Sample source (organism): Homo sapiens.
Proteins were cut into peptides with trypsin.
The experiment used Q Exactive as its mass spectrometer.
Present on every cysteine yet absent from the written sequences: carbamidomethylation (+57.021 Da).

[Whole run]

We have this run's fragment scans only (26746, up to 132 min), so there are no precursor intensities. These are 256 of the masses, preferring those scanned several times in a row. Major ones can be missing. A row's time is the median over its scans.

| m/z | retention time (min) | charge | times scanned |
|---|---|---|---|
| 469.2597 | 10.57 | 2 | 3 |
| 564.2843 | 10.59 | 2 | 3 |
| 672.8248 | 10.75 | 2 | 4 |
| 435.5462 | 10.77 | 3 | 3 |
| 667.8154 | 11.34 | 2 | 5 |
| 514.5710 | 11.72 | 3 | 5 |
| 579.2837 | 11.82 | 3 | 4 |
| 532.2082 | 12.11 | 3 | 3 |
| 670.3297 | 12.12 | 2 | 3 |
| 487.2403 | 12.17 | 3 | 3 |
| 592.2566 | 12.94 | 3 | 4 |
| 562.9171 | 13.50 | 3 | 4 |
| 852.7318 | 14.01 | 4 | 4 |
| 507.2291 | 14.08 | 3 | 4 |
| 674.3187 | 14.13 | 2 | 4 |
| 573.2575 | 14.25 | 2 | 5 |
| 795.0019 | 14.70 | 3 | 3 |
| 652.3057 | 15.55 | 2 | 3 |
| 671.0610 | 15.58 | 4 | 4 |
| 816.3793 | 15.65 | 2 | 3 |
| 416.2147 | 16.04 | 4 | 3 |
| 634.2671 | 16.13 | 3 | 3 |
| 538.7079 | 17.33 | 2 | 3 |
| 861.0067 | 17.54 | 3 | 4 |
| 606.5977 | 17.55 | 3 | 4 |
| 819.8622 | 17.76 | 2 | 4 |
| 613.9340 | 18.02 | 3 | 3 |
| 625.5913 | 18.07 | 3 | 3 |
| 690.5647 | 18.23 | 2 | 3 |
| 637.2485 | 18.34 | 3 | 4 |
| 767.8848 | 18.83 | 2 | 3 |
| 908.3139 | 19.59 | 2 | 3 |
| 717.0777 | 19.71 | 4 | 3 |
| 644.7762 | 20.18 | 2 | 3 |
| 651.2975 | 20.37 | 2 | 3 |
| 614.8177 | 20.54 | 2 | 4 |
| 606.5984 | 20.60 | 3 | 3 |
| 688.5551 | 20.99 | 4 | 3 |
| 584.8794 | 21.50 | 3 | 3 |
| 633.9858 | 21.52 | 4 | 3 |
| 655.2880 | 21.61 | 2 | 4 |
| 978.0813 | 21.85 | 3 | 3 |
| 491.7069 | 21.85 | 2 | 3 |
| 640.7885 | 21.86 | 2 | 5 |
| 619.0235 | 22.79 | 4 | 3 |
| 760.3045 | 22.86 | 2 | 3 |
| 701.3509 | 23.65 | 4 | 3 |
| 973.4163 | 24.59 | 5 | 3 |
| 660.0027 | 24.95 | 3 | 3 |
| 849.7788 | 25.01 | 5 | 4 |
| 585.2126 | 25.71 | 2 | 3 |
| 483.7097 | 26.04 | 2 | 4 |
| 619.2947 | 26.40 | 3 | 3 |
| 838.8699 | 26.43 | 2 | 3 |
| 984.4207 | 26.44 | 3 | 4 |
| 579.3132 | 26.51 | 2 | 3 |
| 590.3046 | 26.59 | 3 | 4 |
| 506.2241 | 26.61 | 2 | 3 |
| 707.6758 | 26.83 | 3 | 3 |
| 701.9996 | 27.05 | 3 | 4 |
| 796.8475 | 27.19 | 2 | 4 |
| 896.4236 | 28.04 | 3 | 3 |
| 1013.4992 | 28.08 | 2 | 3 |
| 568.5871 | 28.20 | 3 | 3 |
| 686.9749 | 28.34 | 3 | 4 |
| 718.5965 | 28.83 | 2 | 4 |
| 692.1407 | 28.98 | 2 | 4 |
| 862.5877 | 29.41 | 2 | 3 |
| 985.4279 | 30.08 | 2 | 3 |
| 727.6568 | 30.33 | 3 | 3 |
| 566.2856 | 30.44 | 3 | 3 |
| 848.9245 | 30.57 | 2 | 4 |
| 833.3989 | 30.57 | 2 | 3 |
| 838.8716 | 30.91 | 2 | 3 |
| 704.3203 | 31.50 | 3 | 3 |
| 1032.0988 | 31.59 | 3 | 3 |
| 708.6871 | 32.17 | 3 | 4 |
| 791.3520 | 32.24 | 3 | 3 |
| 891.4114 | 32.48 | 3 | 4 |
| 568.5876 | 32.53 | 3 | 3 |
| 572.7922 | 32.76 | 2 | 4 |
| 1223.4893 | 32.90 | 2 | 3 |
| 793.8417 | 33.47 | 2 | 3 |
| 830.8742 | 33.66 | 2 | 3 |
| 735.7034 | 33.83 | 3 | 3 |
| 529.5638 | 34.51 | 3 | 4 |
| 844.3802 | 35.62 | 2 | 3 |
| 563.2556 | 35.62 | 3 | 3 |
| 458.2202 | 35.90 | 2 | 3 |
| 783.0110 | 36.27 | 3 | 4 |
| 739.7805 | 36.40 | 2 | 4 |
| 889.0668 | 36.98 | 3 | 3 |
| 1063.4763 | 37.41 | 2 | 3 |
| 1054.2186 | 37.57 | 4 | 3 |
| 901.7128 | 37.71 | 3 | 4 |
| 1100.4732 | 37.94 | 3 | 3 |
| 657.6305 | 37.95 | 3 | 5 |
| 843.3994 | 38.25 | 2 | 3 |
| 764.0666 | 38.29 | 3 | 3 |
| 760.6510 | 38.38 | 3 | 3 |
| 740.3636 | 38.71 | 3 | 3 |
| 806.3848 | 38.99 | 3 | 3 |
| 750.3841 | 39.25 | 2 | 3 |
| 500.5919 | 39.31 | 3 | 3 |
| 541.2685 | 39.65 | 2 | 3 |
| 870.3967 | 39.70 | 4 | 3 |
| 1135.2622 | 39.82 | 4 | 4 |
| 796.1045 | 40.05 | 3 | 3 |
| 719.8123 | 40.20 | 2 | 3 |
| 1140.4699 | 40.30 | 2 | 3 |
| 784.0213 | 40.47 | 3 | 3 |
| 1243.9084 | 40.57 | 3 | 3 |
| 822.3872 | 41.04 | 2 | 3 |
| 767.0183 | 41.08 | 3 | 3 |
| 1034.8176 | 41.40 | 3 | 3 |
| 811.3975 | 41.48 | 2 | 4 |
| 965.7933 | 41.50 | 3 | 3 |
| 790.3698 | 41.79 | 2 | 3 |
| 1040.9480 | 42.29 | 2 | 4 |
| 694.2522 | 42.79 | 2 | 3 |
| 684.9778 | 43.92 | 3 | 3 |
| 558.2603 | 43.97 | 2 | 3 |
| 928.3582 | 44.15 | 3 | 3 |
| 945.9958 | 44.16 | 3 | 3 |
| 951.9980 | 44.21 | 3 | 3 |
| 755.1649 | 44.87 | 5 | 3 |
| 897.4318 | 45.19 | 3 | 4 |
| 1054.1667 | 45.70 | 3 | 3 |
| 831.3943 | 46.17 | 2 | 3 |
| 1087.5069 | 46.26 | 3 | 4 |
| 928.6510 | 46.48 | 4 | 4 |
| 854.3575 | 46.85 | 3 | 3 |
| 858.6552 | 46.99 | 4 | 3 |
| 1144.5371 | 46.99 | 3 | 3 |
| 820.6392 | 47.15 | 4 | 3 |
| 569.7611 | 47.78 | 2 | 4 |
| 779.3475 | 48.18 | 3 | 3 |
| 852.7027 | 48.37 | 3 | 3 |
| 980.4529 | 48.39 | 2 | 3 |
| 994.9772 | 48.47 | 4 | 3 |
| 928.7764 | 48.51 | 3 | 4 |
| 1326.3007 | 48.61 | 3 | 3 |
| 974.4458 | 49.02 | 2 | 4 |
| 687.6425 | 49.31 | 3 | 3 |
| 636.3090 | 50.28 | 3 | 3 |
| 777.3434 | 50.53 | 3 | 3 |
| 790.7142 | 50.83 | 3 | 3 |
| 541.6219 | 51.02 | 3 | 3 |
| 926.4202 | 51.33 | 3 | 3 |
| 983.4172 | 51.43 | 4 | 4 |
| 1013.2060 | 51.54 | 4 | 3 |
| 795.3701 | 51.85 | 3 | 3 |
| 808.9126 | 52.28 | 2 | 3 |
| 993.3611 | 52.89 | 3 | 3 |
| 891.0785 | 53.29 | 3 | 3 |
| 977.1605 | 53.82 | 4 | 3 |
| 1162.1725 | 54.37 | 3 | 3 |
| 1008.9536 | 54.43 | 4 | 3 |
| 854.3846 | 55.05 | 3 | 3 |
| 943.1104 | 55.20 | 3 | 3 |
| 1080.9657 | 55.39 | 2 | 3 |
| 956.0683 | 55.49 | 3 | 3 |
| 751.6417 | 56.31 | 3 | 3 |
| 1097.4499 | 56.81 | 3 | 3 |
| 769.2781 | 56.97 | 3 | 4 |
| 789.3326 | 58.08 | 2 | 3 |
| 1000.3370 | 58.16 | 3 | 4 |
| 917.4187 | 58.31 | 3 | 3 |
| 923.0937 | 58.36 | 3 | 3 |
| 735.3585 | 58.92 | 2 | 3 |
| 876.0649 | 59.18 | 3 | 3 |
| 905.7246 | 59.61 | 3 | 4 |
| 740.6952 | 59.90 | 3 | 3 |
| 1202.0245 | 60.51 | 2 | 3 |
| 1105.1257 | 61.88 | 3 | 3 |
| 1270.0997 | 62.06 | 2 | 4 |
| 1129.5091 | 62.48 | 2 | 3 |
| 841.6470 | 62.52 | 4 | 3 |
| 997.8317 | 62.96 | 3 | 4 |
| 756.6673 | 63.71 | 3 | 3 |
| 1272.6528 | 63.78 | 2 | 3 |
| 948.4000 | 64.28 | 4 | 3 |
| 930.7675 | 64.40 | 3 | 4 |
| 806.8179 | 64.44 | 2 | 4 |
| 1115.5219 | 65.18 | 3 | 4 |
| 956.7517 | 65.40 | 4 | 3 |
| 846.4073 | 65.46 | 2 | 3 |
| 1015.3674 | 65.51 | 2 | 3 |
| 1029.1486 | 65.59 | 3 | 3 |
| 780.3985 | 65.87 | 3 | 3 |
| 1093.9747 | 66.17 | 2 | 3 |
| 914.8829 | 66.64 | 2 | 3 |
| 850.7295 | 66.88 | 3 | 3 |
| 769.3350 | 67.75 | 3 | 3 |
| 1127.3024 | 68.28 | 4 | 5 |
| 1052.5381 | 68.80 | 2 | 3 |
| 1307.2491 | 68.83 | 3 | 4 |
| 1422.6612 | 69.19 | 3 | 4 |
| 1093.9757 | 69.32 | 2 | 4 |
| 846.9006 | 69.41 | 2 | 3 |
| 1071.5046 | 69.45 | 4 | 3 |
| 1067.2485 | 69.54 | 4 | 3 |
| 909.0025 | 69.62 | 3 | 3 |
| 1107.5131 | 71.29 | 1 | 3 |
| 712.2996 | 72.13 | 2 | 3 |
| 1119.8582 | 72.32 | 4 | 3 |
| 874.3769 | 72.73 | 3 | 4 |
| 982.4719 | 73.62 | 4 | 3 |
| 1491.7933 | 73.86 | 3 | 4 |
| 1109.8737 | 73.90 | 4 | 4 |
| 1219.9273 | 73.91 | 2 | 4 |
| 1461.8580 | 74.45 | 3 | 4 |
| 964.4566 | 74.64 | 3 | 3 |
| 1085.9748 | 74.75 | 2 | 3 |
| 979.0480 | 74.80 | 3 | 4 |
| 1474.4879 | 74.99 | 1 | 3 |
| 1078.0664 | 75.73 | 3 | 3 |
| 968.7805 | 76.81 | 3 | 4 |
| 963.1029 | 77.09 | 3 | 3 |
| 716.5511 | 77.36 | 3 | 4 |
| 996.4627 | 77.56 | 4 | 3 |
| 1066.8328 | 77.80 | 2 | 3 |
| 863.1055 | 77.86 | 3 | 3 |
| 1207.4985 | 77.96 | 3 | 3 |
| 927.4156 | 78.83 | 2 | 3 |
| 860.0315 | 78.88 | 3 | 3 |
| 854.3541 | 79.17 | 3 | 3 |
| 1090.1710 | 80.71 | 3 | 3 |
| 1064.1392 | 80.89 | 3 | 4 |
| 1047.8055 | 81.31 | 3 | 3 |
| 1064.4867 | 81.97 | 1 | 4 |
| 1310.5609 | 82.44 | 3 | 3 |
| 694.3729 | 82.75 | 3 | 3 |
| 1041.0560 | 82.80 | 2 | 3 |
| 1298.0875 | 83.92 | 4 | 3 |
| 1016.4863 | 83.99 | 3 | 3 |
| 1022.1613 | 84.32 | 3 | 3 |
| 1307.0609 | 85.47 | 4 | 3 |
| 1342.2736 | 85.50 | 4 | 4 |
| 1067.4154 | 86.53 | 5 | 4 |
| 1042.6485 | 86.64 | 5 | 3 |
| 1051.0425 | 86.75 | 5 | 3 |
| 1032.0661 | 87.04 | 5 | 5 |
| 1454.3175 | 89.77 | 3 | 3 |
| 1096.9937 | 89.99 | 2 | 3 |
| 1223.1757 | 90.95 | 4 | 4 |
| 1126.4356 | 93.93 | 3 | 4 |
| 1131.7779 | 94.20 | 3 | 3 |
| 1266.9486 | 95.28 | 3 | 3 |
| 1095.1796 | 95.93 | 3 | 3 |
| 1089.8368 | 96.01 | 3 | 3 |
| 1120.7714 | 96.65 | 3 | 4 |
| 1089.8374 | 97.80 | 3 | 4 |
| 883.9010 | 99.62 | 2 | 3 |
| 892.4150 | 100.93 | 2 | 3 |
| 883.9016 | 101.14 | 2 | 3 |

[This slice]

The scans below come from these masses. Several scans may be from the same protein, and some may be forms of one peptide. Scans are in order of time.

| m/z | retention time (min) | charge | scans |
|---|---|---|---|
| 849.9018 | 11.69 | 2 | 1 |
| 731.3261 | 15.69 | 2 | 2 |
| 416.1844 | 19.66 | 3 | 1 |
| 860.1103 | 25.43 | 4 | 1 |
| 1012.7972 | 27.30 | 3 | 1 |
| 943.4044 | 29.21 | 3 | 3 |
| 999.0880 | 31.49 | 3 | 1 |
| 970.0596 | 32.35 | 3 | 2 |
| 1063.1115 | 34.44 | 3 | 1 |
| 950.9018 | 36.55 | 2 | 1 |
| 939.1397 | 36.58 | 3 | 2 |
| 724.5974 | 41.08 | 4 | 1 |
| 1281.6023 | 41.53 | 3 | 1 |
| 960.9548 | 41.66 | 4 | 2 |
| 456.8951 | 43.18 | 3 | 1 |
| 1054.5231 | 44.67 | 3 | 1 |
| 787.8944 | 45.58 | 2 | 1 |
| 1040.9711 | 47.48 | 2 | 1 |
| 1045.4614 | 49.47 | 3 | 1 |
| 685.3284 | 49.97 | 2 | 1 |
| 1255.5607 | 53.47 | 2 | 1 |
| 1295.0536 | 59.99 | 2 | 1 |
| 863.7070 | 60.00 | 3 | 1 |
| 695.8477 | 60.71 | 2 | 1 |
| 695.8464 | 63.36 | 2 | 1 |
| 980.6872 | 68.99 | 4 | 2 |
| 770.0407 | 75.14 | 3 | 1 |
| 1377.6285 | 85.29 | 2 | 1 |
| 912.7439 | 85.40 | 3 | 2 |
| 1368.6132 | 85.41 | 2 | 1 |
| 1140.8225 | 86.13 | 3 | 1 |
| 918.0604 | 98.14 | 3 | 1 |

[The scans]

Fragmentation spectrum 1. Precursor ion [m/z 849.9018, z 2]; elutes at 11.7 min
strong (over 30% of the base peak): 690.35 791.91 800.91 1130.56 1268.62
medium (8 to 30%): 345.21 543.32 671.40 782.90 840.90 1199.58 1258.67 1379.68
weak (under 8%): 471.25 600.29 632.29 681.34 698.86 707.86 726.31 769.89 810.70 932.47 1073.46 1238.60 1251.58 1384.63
Peak assignments: [(345.21, "y3+ +PTK"), (543.32, "y5+ +PT"), (932.47, "y9+"), (1130.56, "y11+ +PT"), (1199.58, "y12-H3PO4+"), (600.29, "y12-H3PO4++"), (471.25, "b5-H3PO4+"), (800.91, "prec-H3PO4++"), (840.90, "prec-H2O++")]
Peptide candidates: {"KSVSS[Phospho]PTSSNTPTPTK": "more likely than not", "KS[Phospho]VSSPTSSNTPTPTK": "less likely", "KSVS[Phospho]SPTSSNTPTPTK": "less likely"}
The site of the modification is ambiguous.

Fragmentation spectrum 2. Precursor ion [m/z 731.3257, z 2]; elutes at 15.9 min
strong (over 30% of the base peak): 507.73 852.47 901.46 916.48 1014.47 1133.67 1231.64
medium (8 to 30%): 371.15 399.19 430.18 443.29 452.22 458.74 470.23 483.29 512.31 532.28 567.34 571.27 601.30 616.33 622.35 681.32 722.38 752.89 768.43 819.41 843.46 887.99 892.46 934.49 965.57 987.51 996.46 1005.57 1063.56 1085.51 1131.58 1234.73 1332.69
Peak assignments: [(1014.47, "y9+"), (507.73, "y9++"), (1085.51, "y10+ +A"), (722.38, "y7-H3PO4+"), (916.48, "y9-H3PO4+"), (996.46, "y9-H2O+"), (458.74, "y9-H3PO4++"), (987.51, "y10-H3PO4+"), (1131.58, "y12-H3PO4+"), (430.18, "b5-H2O+")]
Peptide candidates: {"MTGSAPPPS[Phospho]PTPNK": "about even", "MTGSAPPPSPT[Phospho]PNK": "about even"}
The site of the modification is ambiguous.

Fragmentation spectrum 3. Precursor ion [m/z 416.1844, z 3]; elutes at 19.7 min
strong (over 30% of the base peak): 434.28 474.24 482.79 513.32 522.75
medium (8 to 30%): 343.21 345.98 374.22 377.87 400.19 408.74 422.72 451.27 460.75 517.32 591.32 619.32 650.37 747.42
Peak assignments: [(343.21, "y3+ +PAR"), (513.32, "y5+ +GL"), (650.37, "y6+ +H"), (747.42, "y7+ +P"), (374.22, "y7++"), (408.74, "y8-H3PO4++"), (474.24, "y9-H3PO4++")]
Peptide candidates: {"SNMS[Phospho]PHGLPAR": "highly likely"}

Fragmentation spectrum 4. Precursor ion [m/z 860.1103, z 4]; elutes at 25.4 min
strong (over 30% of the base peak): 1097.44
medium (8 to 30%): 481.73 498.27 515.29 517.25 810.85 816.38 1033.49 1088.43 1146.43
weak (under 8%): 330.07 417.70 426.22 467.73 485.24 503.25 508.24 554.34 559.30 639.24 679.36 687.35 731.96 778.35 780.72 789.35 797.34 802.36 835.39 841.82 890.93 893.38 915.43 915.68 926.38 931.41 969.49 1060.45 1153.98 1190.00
Peak assignments: [(515.29, "y4+"), (816.38, "y7+ +GED"), (931.41, "y8+ +D"), (1060.45, "y9+ +E"), (1146.43, "y20++"), (559.30, "b6+"), (687.35, "b7+ +Q"), (417.70, "b8++ +M[Oxidation]"), (481.73, "b9++ +Q"), (1033.49, "b10+ +A"), (517.25, "b10++"), (1088.43, "b30+++"), (498.27, "y4-NH3+"), (841.82, "y15-H3PO4++"), (1097.44, "y20-H3PO4++"), (1153.98, "y21-H3PO4++"), (969.49, "b10-CH4SO+"), (508.24, "b10-H2O++")]
Peptide candidates: {"PHAPGVQM[Oxidation]QAIPEDAVHEDS[Phospho]GDEDGEDPDKR": "highly likely"}

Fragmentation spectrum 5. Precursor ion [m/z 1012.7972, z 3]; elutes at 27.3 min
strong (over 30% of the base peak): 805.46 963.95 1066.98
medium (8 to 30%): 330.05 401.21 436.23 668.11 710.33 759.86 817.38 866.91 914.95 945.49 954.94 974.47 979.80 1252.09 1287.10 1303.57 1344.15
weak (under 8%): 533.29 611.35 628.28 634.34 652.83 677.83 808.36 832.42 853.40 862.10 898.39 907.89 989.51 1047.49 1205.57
Peak assignments: [(401.21, "y3+ +PER"), (611.35, "y5+ +PL"), (805.46, "y7+ +PP"), (1303.57, "y11+"), (436.23, "b4+"), (832.42, "b8+"), (1047.49, "b11+ +SGA"), (652.83, "b13++ +EK"), (710.33, "b14++ +D"), (759.86, "b15++ +V"), (817.38, "b16++ +D"), (866.91, "b17++ +V"), (989.51, "y9-H3PO4+"), (1205.57, "y11-H3PO4+"), (1287.10, "y25-H3PO4++"), (1066.98, "b21-H3PO4++"), (979.80, "prec-H3PO4+++")]
Peptide candidates: {"HNIAGTTHSGAEKDVDVSEDS[Phospho]PPPLPER as its M+1 isotope": "highly likely"}

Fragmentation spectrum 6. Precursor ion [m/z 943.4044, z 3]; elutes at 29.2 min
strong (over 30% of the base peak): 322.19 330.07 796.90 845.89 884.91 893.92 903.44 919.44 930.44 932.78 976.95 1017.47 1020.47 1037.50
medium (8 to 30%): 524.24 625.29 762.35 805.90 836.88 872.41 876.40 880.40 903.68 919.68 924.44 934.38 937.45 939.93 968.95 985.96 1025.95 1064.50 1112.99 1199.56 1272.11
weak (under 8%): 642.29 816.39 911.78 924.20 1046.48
Peak assignments: [(322.19, "y2+ +FR"), (524.24, "y4+ +SD"), (625.29, "y5+ +T"), (762.35, "y6+ +H"), (930.44, "y8+ +PA"), (1017.47, "y9+ +S"), (1025.95, "y18++"), (1112.99, "y20++ +SS"), (1199.56, "y11-H3PO4+"), (884.91, "y16-H3PO4++"), (976.95, "y18-H3PO4++"), (1020.47, "y19-H3PO4++")]
Peptide candidates: {"VDSSTNSSPSPQQSES[Phospho]LSPAHTSDFR": "less likely", "VDSSTNSSPS[Phospho]PQQSESLSPAHTSDFR": "less likely", "VDSSTNSSPSPQQS[Phospho]ESLSPAHTSDFR": "less likely", "VDSSTNSS[Phospho]PSPQQSESLSPAHTSDFR": "less likely"}
The site of the modification is ambiguous.

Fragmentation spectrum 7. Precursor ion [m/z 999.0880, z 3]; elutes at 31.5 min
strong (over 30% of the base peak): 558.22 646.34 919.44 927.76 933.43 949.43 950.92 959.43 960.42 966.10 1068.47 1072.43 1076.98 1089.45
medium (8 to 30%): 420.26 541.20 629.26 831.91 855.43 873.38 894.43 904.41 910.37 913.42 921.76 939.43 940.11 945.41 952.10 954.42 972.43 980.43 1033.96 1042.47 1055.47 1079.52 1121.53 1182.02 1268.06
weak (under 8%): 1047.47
Peak assignments: none made
Peptide candidates: unassigned

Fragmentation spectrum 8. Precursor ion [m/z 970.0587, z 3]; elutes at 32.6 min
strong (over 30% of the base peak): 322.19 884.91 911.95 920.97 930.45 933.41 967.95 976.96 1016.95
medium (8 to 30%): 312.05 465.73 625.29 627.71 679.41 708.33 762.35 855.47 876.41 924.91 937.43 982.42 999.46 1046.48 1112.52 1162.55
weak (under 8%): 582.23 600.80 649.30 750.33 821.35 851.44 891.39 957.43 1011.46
Peak assignments: [(322.19, "y2+ +FR"), (625.29, "y5+ +TSD"), (762.35, "y6+ +H"), (930.45, "y8+ +PA"), (465.73, "y8++"), (821.35, "y14++"), (999.46, "y9-H3PO4+"), (708.33, "y13-H3PO4++"), (884.91, "y16-H3PO4++"), (924.91, "y16-H2O++"), (976.96, "y18-H3PO4++"), (1016.95, "y18-H2O++")]
Peptide candidates: {"VDSSTNSS[Phospho]PSPQQSESLS[Phospho]PAHTSDFR": "less likely", "VDSSTNSSPS[Phospho]PQQSESLS[Phospho]PAHTSDFR": "less likely", "VDSSTNS[Phospho]SPSPQQSESLS[Phospho]PAHTSDFR": "less likely", "VDSS[Phospho]TNSSPSPQQSESLS[Phospho]PAHTSDFR": "less likely"}
The site of the modification is ambiguous.

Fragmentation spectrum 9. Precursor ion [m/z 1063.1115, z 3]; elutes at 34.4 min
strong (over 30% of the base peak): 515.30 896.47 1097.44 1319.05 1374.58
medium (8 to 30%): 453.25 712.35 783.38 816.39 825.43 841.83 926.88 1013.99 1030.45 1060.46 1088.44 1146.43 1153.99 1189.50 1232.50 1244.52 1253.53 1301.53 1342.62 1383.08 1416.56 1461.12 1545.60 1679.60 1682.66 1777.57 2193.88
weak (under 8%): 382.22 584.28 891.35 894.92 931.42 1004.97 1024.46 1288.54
Against scan 4, the neutral mass is about 250.10 Da lighter. Recurring here: scan 4's y4+, y7+, y8+, y9+ and y20++. Shifted by that mass: scan 4's b10+ to 783.38 (b8+ here).
Peak assignments: [(515.30, "y4+"), (816.39, "y7+ +GED"), (931.42, "y8+ +D"), (1060.46, "y9+ +E"), (1232.50, "y11+ +GD"), (1146.43, "y20++"), (453.25, "b5+"), (584.28, "b6+ +M"), (712.35, "b7+ +Q"), (783.38, "b8+ +A"), (896.47, "b9+ +I"), (894.92, "b17++"), (1301.53, "y12-H3PO4+"), (1416.56, "y13-H3PO4+"), (1545.60, "y14-H3PO4+"), (1682.66, "y15-H3PO4+"), (841.83, "y15-H3PO4++"), (891.35, "y16-H3PO4++"), (926.88, "y17-H3PO4++"), (2193.88, "y20-H3PO4+"), (1097.44, "y20-H3PO4++"), (1153.99, "y21-H3PO4++"), (1189.50, "y22-H3PO4++"), (1253.53, "y23-H3PO4++"), (1319.05, "y24-H3PO4++"), (1383.08, "y25-H3PO4++"), (1461.12, "y27-H3PO4++"), (1030.45, "prec-H3PO4+++")]
Peptide candidates: {"APGVQMQAIPEDAVHEDS[Phospho]GDEDGEDPDKR": "almost certain"}

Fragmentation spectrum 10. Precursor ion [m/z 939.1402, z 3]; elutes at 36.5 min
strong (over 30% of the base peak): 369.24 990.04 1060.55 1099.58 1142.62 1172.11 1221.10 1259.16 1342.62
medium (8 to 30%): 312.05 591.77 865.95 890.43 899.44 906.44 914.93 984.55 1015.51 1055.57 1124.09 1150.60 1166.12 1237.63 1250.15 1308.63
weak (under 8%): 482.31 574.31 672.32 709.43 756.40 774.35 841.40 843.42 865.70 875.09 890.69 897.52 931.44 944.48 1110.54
Peak assignments: [(482.31, "y4+"), (709.43, "y6+ +NI"), (897.52, "y8+ +TS"), (984.55, "y9+ +S"), (1055.57, "y10+ +A"), (1142.62, "y11+ +S"), (990.04, "y20++"), (1221.10, "y24++"), (843.42, "y25+++ +S"), (1172.11, "y24-H3PO4++"), (1259.16, "y26-H3PO4++")]
Peptide candidates: {"TVSSPPTS[Phospho]PRPGSAATVSASTSNIIPPR": "more likely than not", "TVSSPPT[Phospho]SPRPGSAATVSASTSNIIPPR": "less likely"}
The site of the modification is ambiguous.

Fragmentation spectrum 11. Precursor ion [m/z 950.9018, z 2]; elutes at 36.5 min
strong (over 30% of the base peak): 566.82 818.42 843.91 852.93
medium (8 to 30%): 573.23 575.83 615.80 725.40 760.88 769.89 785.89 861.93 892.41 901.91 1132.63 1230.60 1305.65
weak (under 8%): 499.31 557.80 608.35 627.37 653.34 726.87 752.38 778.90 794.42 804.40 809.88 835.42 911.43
Peak assignments: [(499.31, "y4+"), (725.40, "y6+ +PE"), (892.41, "y7+ +S[Phospho]"), (1230.60, "y10+ +PQL"), (615.80, "y10++"), (794.42, "y7-H3PO4+"), (1132.63, "y10-H3PO4+"), (566.82, "y10-H3PO4++"), (769.89, "y14-H3PO4++"), (809.88, "y14-H2O++"), (818.42, "y15-H3PO4++"), (573.23, "b6-H3PO4+"), (911.43, "b9-H3PO4+"), (901.91, "prec-H3PO4++")]
Peptide candidates: {"S[Phospho]PSFGDPQLS[Phospho]PEARPR": "highly likely"}

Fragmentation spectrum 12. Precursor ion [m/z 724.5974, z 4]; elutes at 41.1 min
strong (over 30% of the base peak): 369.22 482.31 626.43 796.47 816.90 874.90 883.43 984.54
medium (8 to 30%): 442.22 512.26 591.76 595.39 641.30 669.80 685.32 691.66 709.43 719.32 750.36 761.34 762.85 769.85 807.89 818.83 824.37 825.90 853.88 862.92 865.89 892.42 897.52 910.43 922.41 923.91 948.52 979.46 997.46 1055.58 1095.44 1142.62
Peak assignments: [(482.31, "y4+"), (595.39, "y5+ +I"), (709.43, "y6+ +N"), (796.47, "y7+ +S"), (897.52, "y8+ +T"), (984.54, "y9+ +S"), (1055.58, "y10+ +A"), (1142.62, "y11+ +S"), (818.83, "b16-H2O++")]
Peptide candidates: {"TVSS[Phospho]PPTS[Phospho]PRPGSAATVSASTSNIIPPR": "less likely", "TVSS[Phospho]PPTSPRPGS[Phospho]AATVSASTSNIIPPR": "less likely", "T[Phospho]VSS[Phospho]PPTSPRPGSAATVSASTSNIIPPR": "less likely", "T[Phospho]VSSPPTS[Phospho]PRPGSAATVSASTSNIIPPR": "less likely"}
The site of the modification is ambiguous.

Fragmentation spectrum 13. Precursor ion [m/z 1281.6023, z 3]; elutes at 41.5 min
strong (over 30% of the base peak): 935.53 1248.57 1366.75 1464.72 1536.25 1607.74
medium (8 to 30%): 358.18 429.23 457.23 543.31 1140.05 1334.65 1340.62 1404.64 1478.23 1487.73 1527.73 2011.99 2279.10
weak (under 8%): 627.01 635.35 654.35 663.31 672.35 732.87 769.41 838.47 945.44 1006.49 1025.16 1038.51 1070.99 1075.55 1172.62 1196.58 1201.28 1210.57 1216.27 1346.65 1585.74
Peak assignments: [(838.47, "y8+"), (935.53, "y9+ +P"), (1464.72, "y14+"), (732.87, "y14++"), (1070.99, "y20++"), (457.23, "b4+"), (672.35, "b6+ +SK"), (769.41, "b7+ +P"), (1334.65, "b12+"), (2011.99, "b19+"), (1006.49, "b19++"), (635.35, "y13-H3PO4++"), (1366.75, "y14-H3PO4+"), (1487.73, "y29-H3PO4++"), (1536.25, "y30-H3PO4++"), (654.35, "b6-H2O+"), (2279.10, "b22-H3PO4+"), (1140.05, "b22-H3PO4++"), (1404.64, "b27-H3PO4++"), (429.23, "a4+")]
Peptide candidates: {"LEDVSKPPAYAYPATPSSHPTS[Phospho]PPPAS[Phospho]PPPTPGITR as its M+2 isotope": "highly likely"}

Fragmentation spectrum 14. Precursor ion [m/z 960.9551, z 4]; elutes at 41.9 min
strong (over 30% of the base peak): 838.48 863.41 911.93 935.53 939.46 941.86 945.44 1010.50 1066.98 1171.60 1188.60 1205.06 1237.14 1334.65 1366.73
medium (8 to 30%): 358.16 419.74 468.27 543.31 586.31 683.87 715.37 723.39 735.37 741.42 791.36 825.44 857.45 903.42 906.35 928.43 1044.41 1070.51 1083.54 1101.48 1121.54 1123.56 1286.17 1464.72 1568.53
Peak assignments: [(543.31, "y5+"), (741.42, "y7+ +PT"), (838.48, "y8+ +P"), (419.74, "y8++"), (935.53, "y9+ +P"), (468.27, "y9++"), (1464.72, "y14+"), (358.16, "b3+ +LED"), (1171.60, "b11+"), (586.31, "b11++"), (1334.65, "b12+ +Y"), (1366.73, "y14-H3PO4+"), (683.87, "y14-H3PO4++"), (1070.51, "y21-H3PO4++"), (1205.06, "y24-H3PO4++"), (1083.54, "b10-NH3+"), (1188.60, "b23-H3PO4++")]
Peptide candidates: {"LEDVSKPPAYAYPATPSSHPTS[Phospho]PPPAS[Phospho]PPPTPGITR": "about even", "LEDVSKPPAYAYPATPS[Phospho]SHPTSPPPAS[Phospho]PPPTPGITR": "less likely", "LEDVSKPPAYAYPATPSS[Phospho]HPTSPPPAS[Phospho]PPPTPGITR": "less likely"}
The site of the modification is ambiguous.

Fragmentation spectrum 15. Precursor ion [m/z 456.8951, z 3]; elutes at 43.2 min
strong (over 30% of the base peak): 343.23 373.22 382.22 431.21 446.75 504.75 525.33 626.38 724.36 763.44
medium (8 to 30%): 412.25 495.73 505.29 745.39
Peak assignments: [(343.23, "y3+ +PVK"), (724.36, "y6+ +TLS[Phospho]"), (431.21, "y7++ +H"), (504.75, "y8++ +F"), (412.25, "y4-H3PO4+"), (525.33, "y5-H3PO4+"), (626.38, "y6-H3PO4+"), (763.44, "y7-H3PO4+"), (382.22, "y7-H3PO4++"), (505.29, "y9-H3PO4++")]
Peptide candidates: {"NFVFHTLS[Phospho]PVK": "almost certain"}

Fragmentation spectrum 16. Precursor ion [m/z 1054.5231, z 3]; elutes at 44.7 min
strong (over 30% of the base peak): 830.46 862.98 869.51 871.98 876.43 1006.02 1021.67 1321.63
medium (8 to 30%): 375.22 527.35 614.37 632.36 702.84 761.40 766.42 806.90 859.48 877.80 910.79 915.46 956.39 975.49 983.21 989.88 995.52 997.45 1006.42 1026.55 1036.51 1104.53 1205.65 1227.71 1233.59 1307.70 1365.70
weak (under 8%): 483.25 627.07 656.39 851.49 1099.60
Peak assignments: [(527.35, "y5+"), (869.51, "y9+"), (1036.51, "y10+ +S[Phospho]"), (1321.63, "y13+ +PTS"), (915.46, "b8+"), (766.42, "b14++"), (830.46, "b15++ +K"), (851.49, "y9-H2O+"), (702.84, "y14-H3PO4++"), (1026.55, "y20-H3PO4++"), (871.98, "b16-H3PO4++")]
Peptide candidates: {"VAFDPEQKPLHGVLKT[Phospho]PTSS[Phospho]PASSPLVAK": "highly likely"}

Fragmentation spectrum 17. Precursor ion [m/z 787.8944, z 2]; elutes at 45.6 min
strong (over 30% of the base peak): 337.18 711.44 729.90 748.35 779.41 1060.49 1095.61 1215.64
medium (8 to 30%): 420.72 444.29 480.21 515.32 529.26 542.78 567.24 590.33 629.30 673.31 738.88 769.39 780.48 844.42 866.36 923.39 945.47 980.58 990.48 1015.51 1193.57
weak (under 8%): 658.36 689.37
Peak assignments: [(444.29, "y4+"), (515.32, "y5+ +A"), (711.44, "y7+ +PV"), (1193.57, "y11+"), (1060.49, "b10+"), (780.48, "y8-H3PO4+"), (980.58, "y10-H3PO4+"), (1095.61, "y11-H3PO4+"), (480.21, "b5-NH3+"), (567.24, "b6-NH3+")]
Peptide candidates: {"QPGVDSLS[Phospho]PVASLPK": "highly likely"}

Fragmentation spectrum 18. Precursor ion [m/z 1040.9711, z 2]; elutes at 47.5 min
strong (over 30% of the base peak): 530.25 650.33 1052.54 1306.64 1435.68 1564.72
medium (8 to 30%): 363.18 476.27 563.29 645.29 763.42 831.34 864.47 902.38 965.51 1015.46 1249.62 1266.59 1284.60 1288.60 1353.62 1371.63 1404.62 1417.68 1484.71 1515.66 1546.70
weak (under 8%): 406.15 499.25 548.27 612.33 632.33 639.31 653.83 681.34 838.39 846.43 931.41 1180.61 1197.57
Peak assignments: [(363.18, "y3+ +SEK"), (476.27, "y4+ +L"), (563.29, "y5+ +S"), (650.33, "y6+ +S"), (763.42, "y7+ +I"), (864.47, "y8+ +T"), (965.51, "y9+ +T"), (1052.54, "y10+ +S"), (1180.61, "y11+ +Q"), (1404.62, "y13+ +GS[Phospho]"), (548.27, "b5+"), (632.33, "y6-H2O+"), (1249.62, "y12-H3PO4+"), (1306.64, "y13-H3PO4+"), (653.83, "y13-H3PO4++"), (1435.68, "y14-H3PO4+"), (1515.66, "y14-H2O+"), (1564.72, "y15-H3PO4+"), (530.25, "b5-H2O+"), (931.41, "b9-H3PO4+")]
Peptide candidates: {"SLAFEEGS[Phospho]QSTTISSLSEK": "almost certain"}

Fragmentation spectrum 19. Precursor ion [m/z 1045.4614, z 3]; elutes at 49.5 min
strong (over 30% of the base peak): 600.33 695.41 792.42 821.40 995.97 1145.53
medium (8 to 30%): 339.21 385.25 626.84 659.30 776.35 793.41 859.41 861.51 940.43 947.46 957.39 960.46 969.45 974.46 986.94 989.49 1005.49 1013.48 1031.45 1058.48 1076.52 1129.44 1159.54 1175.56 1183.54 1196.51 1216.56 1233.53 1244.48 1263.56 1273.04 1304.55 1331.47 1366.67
Peak assignments: [(385.25, "y3+ +PLR"), (957.39, "y8+"), (1129.44, "y10+ +GD"), (1331.47, "y12+ +SD"), (821.40, "b7+"), (989.49, "b9+ +PA"), (1076.52, "b10+ +S"), (859.41, "y8-H3PO4+"), (1031.45, "y10-H3PO4+"), (1233.53, "y12-H3PO4+"), (1304.55, "y13-H3PO4+"), (793.41, "a7+")]
Peptide candidates: {"KYSDVEVPASVTGYSFASDGDSGTCS[Phospho]PLR as its M+2 isotope": "more likely than not", "KYSDVEVPASVTGYSFASDGDSGT[Phospho]CSPLR as its M+2 isotope": "less likely"}
The site of the modification is ambiguous.

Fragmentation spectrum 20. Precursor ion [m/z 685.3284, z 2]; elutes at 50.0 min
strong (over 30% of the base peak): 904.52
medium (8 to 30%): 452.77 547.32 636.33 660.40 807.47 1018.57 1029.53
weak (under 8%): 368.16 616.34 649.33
Peak assignments: [(547.32, "y5+"), (660.40, "y6+ +I"), (807.47, "y7+ +F"), (904.52, "y8+ +P"), (452.77, "y8++"), (1018.57, "y9+ +N"), (636.33, "prec-H3PO4++")]
Peptide candidates: {"SS[Phospho]PNPFITGLTR": "more likely than not", "S[Phospho]SPNPFITGLTR": "less likely"}
The site of the modification is ambiguous.

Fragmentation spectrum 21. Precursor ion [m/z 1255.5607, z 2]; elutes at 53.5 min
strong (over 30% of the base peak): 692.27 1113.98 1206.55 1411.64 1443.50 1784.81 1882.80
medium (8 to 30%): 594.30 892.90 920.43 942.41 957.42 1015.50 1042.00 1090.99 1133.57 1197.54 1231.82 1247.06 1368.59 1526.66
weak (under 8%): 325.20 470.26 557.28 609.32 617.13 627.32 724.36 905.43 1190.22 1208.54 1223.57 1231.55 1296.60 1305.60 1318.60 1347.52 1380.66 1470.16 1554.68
Peak assignments: [(470.26, "y4+"), (1882.80, "y16+"), (627.32, "b6+"), (1411.64, "b13+"), (724.36, "y7-H3PO4+"), (892.90, "y16-H3PO4++"), (609.32, "b6-H2O+"), (1784.81, "b16-NH3+")]
Peptide candidates: {"LSEPSLPIEDSQDLYNAS[Phospho]PEPK as its M+1 isotope": "about even"}

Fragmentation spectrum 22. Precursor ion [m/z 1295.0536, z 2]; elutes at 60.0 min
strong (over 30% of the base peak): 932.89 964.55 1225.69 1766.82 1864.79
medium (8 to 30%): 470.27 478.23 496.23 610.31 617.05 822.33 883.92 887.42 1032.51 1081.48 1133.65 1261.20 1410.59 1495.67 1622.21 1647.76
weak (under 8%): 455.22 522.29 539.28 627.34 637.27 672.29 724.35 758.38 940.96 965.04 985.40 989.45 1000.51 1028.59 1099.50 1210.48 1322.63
Peak assignments: [(470.27, "y4+"), (637.27, "y5+ +S[Phospho]"), (822.33, "y7+ +NA"), (985.40, "y8+ +Y"), (627.34, "b6+"), (539.28, "y5-H3PO4+"), (610.31, "y6-H3PO4+"), (724.35, "y7-H3PO4+"), (887.42, "y8-H3PO4+"), (1000.51, "y9-H3PO4+"), (1081.48, "y9-NH3+"), (1410.59, "y12-H3PO4+"), (932.89, "y16-H3PO4++"), (989.45, "y17-H3PO4++"), (496.23, "b5-H2O+"), (1864.79, "b16-NH3+"), (455.22, "internal-PIED")]
Peptide candidates: {"LSEPSLPIEDS[Phospho]QDLYNAS[Phospho]PEPK": "highly likely"}

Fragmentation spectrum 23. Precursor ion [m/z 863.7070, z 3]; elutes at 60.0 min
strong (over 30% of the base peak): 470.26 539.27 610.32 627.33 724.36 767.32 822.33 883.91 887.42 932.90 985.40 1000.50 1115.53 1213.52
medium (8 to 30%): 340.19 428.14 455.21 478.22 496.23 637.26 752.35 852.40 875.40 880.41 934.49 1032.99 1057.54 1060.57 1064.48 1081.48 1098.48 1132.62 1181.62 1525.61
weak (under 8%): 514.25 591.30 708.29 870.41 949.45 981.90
Same neutral mass as scan 22, in a different charge state and at about the same time. Recurring here: that scan's b6+, y4+, y5+, y7+ and y8+.
Peak assignments: [(470.26, "y4+"), (637.26, "y5+ +S[Phospho]"), (708.29, "y6+ +A"), (822.33, "y7+ +N"), (985.40, "y8+ +Y"), (1098.48, "y9+ +L"), (1213.52, "y10+ +D"), (981.90, "y16++"), (514.25, "b5+"), (627.33, "b6+ +L"), (610.32, "y6-H3PO4+"), (724.36, "y7-H3PO4+"), (887.42, "y8-H3PO4+"), (1000.50, "y9-H3PO4+"), (1081.48, "y9-NH3+"), (1115.53, "y10-H3PO4+"), (1525.61, "y13-H3PO4+"), (932.90, "y16-H3PO4++"), (496.23, "b5-H2O+"), (455.21, "internal-PIED")]
Peptide candidates: {"LSEPSLPIEDS[Phospho]QDLYNAS[Phospho]PEPK": "highly likely"}

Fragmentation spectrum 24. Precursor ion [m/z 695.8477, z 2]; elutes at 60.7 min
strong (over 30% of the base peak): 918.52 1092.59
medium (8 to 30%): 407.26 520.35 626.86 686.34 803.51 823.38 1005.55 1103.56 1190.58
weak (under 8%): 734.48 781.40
Peak assignments: [(407.26, "y3+ +LFK"), (520.35, "y4+ +L"), (734.48, "y6+ +TL"), (1103.56, "y9+ +SDS[Phospho]"), (1190.58, "y10+ +S"), (803.51, "y7-H3PO4+"), (918.52, "y8-H3PO4+"), (1005.55, "y9-H3PO4+"), (1092.59, "y10-H3PO4+")]
Peptide candidates: {"SLSSDS[Phospho]TLLLFK": "highly likely"}

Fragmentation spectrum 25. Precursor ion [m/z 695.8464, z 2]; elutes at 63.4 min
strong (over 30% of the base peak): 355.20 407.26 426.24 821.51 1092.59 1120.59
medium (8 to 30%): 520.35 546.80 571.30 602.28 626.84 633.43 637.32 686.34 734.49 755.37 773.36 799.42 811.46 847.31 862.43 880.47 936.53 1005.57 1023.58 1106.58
The same precursor as scan 24, but 3 min later. A modification may sit on another residue here, which would move the fragments between the two sites. Shared peaks include scan 24's y3+, y4+ and y6+.
Peak assignments: [(407.26, "y3+ +LFK"), (520.35, "y4+ +L"), (633.43, "y5+ +L"), (734.49, "y6+ +T"), (821.51, "y7+ +S"), (936.53, "y8+ +D"), (1023.58, "y9+ +S"), (1005.57, "y9-H2O+"), (1092.59, "y10-H3PO4+"), (546.80, "y10-H3PO4++"), (773.36, "b8-H3PO4+")]
Peptide candidates: {"SLS[Phospho]SDSTLLLFK": "more likely than not", "SLSS[Phospho]DSTLLLFK": "less likely"}
The site of the modification is ambiguous.

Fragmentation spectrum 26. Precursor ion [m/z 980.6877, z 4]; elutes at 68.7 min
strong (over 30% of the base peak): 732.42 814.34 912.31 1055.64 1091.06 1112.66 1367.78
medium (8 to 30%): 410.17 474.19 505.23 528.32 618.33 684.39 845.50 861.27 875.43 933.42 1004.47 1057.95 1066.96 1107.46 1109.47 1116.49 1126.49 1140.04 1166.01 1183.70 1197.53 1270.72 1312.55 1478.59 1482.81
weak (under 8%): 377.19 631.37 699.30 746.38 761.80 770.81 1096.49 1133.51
Peak assignments: [(631.37, "y5+"), (732.42, "y6+ +T"), (845.50, "y7+ +L"), (1055.64, "y9+ +PL"), (528.32, "y9++"), (1112.66, "y10+ +G"), (1183.70, "y11+ +A"), (1270.72, "y12+ +S"), (1367.78, "y13+ +P"), (684.39, "y13++"), (1482.81, "y14+ +D"), (1140.04, "y21++"), (377.19, "b3+ +TFQ"), (505.23, "b4+ +Q"), (618.33, "b5+ +I"), (746.38, "b6+ +Q"), (875.43, "b7+ +E"), (1004.47, "b8+ +E"), (1133.51, "b9+ +E"), (1478.59, "b12+ +DDD"), (1091.06, "y21-H3PO4++"), (1116.49, "b9-NH3+")]
Peptide candidates: {"TFQQIQEEEDDDYPGSYS[Phospho]PQDPSAGPLLTEELIK": "more likely than not", "TFQQIQEEEDDDYPGS[Phospho]YSPQDPSAGPLLTEELIK": "less likely"}
The site of the modification is ambiguous.

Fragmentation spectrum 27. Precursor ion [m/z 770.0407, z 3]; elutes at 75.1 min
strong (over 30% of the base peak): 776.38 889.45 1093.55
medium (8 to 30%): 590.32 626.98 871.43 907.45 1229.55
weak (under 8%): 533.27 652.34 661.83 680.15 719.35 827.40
Peak assignments: [(590.32, "y6+"), (719.35, "y7+ +E"), (776.38, "y8+ +G"), (889.45, "y9+ +L"), (1093.55, "y11+ +GF"), (652.34, "y13++ +PL"), (907.45, "b9-H3PO4+")]
Peptide candidates: {"DLQSS[Phospho]PPSLPLGFLGEGDAVTK": "about even", "DLQS[Phospho]SPPSLPLGFLGEGDAVTK": "less likely", "DLQSSPPS[Phospho]LPLGFLGEGDAVTK": "less likely"}
The site of the modification is ambiguous.

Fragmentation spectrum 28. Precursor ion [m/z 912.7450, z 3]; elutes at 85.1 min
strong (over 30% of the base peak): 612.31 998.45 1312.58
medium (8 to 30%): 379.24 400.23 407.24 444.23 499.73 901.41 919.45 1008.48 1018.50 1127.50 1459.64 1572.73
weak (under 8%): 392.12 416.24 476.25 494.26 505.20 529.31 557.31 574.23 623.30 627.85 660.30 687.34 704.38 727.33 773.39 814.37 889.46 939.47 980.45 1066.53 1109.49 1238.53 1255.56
Peak assignments: [(400.23, "y4+"), (612.31, "y6+ +PD"), (727.33, "y7+ +D"), (814.37, "y8+ +S"), (901.41, "y9+ +S"), (998.45, "y10+ +P"), (499.73, "y10++"), (1127.50, "y11+ +E"), (1255.56, "y12+ +Q"), (1312.58, "y13+ +G"), (1459.64, "y14+ +F"), (1572.73, "y15+ +L"), (1008.48, "y19++"), (392.12, "b3+ +[Gln->pyro-Glu]-QIS[Phospho]"), (505.20, "b4+ +I"), (980.45, "y10-H2O+"), (1109.49, "y11-H2O+"), (1238.53, "y12-NH3+"), (407.24, "b4-H3PO4+"), (494.26, "b5-H3PO4+"), (574.23, "b5-H2O+"), (623.30, "b6-H3PO4+"), (919.45, "b9-H3PO4+"), (1066.53, "b10-H3PO4+"), (444.23, "internal-PQAF"), (557.31, "internal-PQAFL"), (704.38, "internal-PQAFLF")]
Peptide candidates: {"[Gln->pyro-Glu]-QIS[Phospho]ISEPQAFLFGQEPSSDPDGAPR": "highly likely"}

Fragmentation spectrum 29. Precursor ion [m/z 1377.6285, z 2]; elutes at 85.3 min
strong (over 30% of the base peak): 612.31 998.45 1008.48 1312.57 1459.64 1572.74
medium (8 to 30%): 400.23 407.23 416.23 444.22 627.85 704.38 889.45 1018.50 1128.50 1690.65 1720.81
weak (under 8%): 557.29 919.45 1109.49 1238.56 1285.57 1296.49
Peak assignments: [(400.23, "y4+"), (612.31, "y6+ +PD"), (998.45, "y10+"), (1312.57, "y13+ +GQE"), (1459.64, "y14+ +F"), (1572.74, "y15+ +L"), (1008.48, "y19++"), (1109.49, "y11-H2O+"), (444.22, "internal-PQAF"), (704.38, "internal-PQAFLF")]
Peptide candidates: {"QISIS[Phospho]EPQAFLFGQEPSSDPDGAPR as its M+1 isotope": "about even", "QIS[Phospho]ISEPQAFLFGQEPSSDPDGAPR as its M+1 isotope": "less likely"}
The site of the modification is ambiguous.

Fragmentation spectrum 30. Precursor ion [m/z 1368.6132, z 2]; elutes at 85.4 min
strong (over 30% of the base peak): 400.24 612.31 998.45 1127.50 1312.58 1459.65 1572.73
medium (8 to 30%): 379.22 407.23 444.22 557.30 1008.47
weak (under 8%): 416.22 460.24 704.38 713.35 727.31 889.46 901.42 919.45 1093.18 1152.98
The same neutral mass as scan 28, at another charge and at about the same time. A modification may sit on another residue here, which would move the fragments between the two sites. Shared peaks include scan 28's y4+, y6+, y10+, y11+, y13+, y14+, y15+ and y19++.
Peak assignments: [(400.24, "y4+"), (612.31, "y6+ +PD"), (998.45, "y10+"), (1127.50, "y11+ +E"), (1312.58, "y13+ +GQ"), (1459.65, "y14+ +F"), (1572.73, "y15+ +L"), (1008.47, "y19++"), (407.23, "b4-H2O+"), (919.45, "b9-H3PO4+"), (444.22, "internal-PQAF"), (557.30, "internal-PQAFL")]
Peptide candidates: {"[Gln->pyro-Glu]-QISIS[Phospho]EPQAFLFGQEPSSDPDGAPR": "about even", "[Gln->pyro-Glu]-QIS[Phospho]ISEPQAFLFGQEPSSDPDGAPR": "less likely"}
The site of the modification is ambiguous.

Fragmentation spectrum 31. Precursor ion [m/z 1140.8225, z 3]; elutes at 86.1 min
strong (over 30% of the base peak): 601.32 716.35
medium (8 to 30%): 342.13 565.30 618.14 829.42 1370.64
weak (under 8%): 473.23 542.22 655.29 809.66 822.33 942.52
Peak assignments: [(601.32, "y5+"), (716.35, "y6+ +D"), (829.42, "y7+ +L"), (942.52, "y8+ +L"), (1370.64, "y12-H3PO4+")]
Peptide candidates: {"LWTLSANDMEDDSMDLIDS[Phospho]DELLDPEDLK as its M+2 isotope": "about even"}

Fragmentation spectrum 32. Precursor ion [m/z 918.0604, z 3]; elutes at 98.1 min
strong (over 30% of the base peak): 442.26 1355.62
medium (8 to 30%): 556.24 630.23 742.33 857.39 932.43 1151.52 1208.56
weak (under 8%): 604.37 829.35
Peak assignments: [(442.26, "y4+"), (857.39, "y8+"), (1151.52, "y10+ +FF"), (1208.56, "y11+ +G"), (1355.62, "y12+ +F"), (556.24, "b6-H3PO4+")]
Peptide candidates: {"[Acetyl]-ASTGS[Phospho]QASDIDEIFGFFNDGEPPTK": "less likely", "[Acetyl]-AS[Phospho]TGSQASDIDEIFGFFNDGEPPTK": "less likely", "[Acetyl]-ASTGSQAS[Phospho]DIDEIFGFFNDGEPPTK": "less likely", "[Acetyl]-AST[Phospho]GSQASDIDEIFGFFNDGEPPTK": "less likely"}
The site of the modification is ambiguous.

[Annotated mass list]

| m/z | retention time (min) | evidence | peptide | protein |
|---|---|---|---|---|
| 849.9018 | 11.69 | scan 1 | KSVSS[Phospho]PTSSNTPTPTK (site uncertain) | SPECC1 |
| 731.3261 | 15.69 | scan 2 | MTGSAPPPS[Phospho]PTPNK (site uncertain) | ZMYM2 |
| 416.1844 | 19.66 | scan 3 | SNMS[Phospho]PHGLPAR | MTA1 |
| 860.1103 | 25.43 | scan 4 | PHAPGVQM[Oxidation]QAIPEDAVHEDS[Phospho]GDEDGEDPDKR | HDAC2 |
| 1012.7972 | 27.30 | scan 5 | HNIAGTTHSGAEKDVDVSEDS[Phospho]PPPLPER as its M+1 isotope | PTPN12 |
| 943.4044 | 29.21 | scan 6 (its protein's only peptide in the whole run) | VDSSTNSSPSPQQSES[Phospho]LSPAHTSDFR (only a guess) | BCL7B, if the peptide is right (rests on one peptide) |
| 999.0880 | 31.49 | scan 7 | unknown | - |
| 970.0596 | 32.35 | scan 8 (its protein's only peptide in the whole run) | VDSSTNSS[Phospho]PSPQQSESLS[Phospho]PAHTSDFR (only a guess) | BCL7B, if the peptide is right (rests on one peptide) |
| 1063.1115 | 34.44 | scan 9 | APGVQMQAIPEDAVHEDS[Phospho]GDEDGEDPDKR | HDAC2 |
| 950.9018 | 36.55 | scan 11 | S[Phospho]PSFGDPQLS[Phospho]PEARPR | a variant or close relative of SVIL |
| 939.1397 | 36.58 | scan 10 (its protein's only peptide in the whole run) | TVSSPPTS[Phospho]PRPGSAATVSASTSNIIPPR (site uncertain) | SRP72 (rests on one peptide) |
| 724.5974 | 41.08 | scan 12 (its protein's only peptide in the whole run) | TVSS[Phospho]PPTS[Phospho]PRPGSAATVSASTSNIIPPR (only a guess) | SRP72, if the peptide is right (rests on one peptide) |
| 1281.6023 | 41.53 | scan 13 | LEDVSKPPAYAYPATPSSHPTS[Phospho]PPPAS[Phospho]PPPTPGITR as its M+2 isotope | TNRC18 |
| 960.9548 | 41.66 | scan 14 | LEDVSKPPAYAYPATPSSHPTS[Phospho]PPPAS[Phospho]PPPTPGITR (uncertain) | TNRC18, if the peptide is right |
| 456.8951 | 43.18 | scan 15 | NFVFHTLS[Phospho]PVK | CLSPN |
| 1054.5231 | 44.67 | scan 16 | VAFDPEQKPLHGVLKT[Phospho]PTSS[Phospho]PASSPLVAK | RRP1B |
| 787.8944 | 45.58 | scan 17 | QPGVDSLS[Phospho]PVASLPK | ZMYM2 |
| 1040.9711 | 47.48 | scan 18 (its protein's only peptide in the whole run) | SLAFEEGS[Phospho]QSTTISSLSEK | ATM (rests on one peptide) |
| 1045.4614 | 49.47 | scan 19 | KYSDVEVPASVTGYSFASDGDSGTCS[Phospho]PLR as its M+2 isotope (site uncertain) | ADD1 |
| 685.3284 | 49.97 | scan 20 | SS[Phospho]PNPFITGLTR (site uncertain) | SYNJ1 |
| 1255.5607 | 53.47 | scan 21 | LSEPSLPIEDSQDLYNAS[Phospho]PEPK as its M+1 isotope (uncertain) | CLSPN, if the peptide is right |
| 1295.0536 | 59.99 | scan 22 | LSEPSLPIEDS[Phospho]QDLYNAS[Phospho]PEPK | CLSPN |
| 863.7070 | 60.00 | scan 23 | LSEPSLPIEDS[Phospho]QDLYNAS[Phospho]PEPK | CLSPN |
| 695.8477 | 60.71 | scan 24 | SLSSDS[Phospho]TLLLFK | CLSPN |
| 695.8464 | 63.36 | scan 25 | SLS[Phospho]SDSTLLLFK (site uncertain) | CLSPN |
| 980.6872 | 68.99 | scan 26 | TFQQIQEEEDDDYPGSYS[Phospho]PQDPSAGPLLTEELIK (site uncertain) | RPRD1B |
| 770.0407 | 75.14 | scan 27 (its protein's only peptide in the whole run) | DLQSS[Phospho]PPSLPLGFLGEGDAVTK (site uncertain) | SOX13 (rests on one peptide) |
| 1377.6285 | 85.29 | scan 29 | QISIS[Phospho]EPQAFLFGQEPSSDPDGAPR as its M+1 isotope (site uncertain) | RAB44 |
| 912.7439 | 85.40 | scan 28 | [Gln->pyro-Glu]-QIS[Phospho]ISEPQAFLFGQEPSSDPDGAPR | RAB44 |
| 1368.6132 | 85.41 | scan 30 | [Gln->pyro-Glu]-QISIS[Phospho]EPQAFLFGQEPSSDPDGAPR (site uncertain) | RAB44 |
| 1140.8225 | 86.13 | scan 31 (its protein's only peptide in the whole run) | LWTLSANDMEDDSMDLIDS[Phospho]DELLDPEDLK as its M+2 isotope (uncertain) | CIAPIN1, if the peptide is right (rests on one peptide) |
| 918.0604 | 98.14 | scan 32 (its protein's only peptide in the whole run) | [Acetyl]-ASTGS[Phospho]QASDIDEIFGFFNDGEPPTK (site uncertain) | FAM118B (rests on one peptide) |

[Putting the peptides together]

- Scans 2 and 17: 2 peptides of Zinc finger MYM-type protein 2 (ZMYM2, Q9UBW7). These scans cover residues 298-312 and 830-843 of its 1377 residues.
- Scans 4 and 9: 2 peptides of Histone deacetylase 2 (HDAC2, Q92769). These scans cover residues 375-405 of its 488 residues.
- Scans 15, 22, 23, 24 and 25: 3 peptides of Claspin (CLSPN, Q9HAW4). These scans cover residues 718-729, 829-850 and 1282-1292 of its 1339 residues. Scan 21 may belong here too.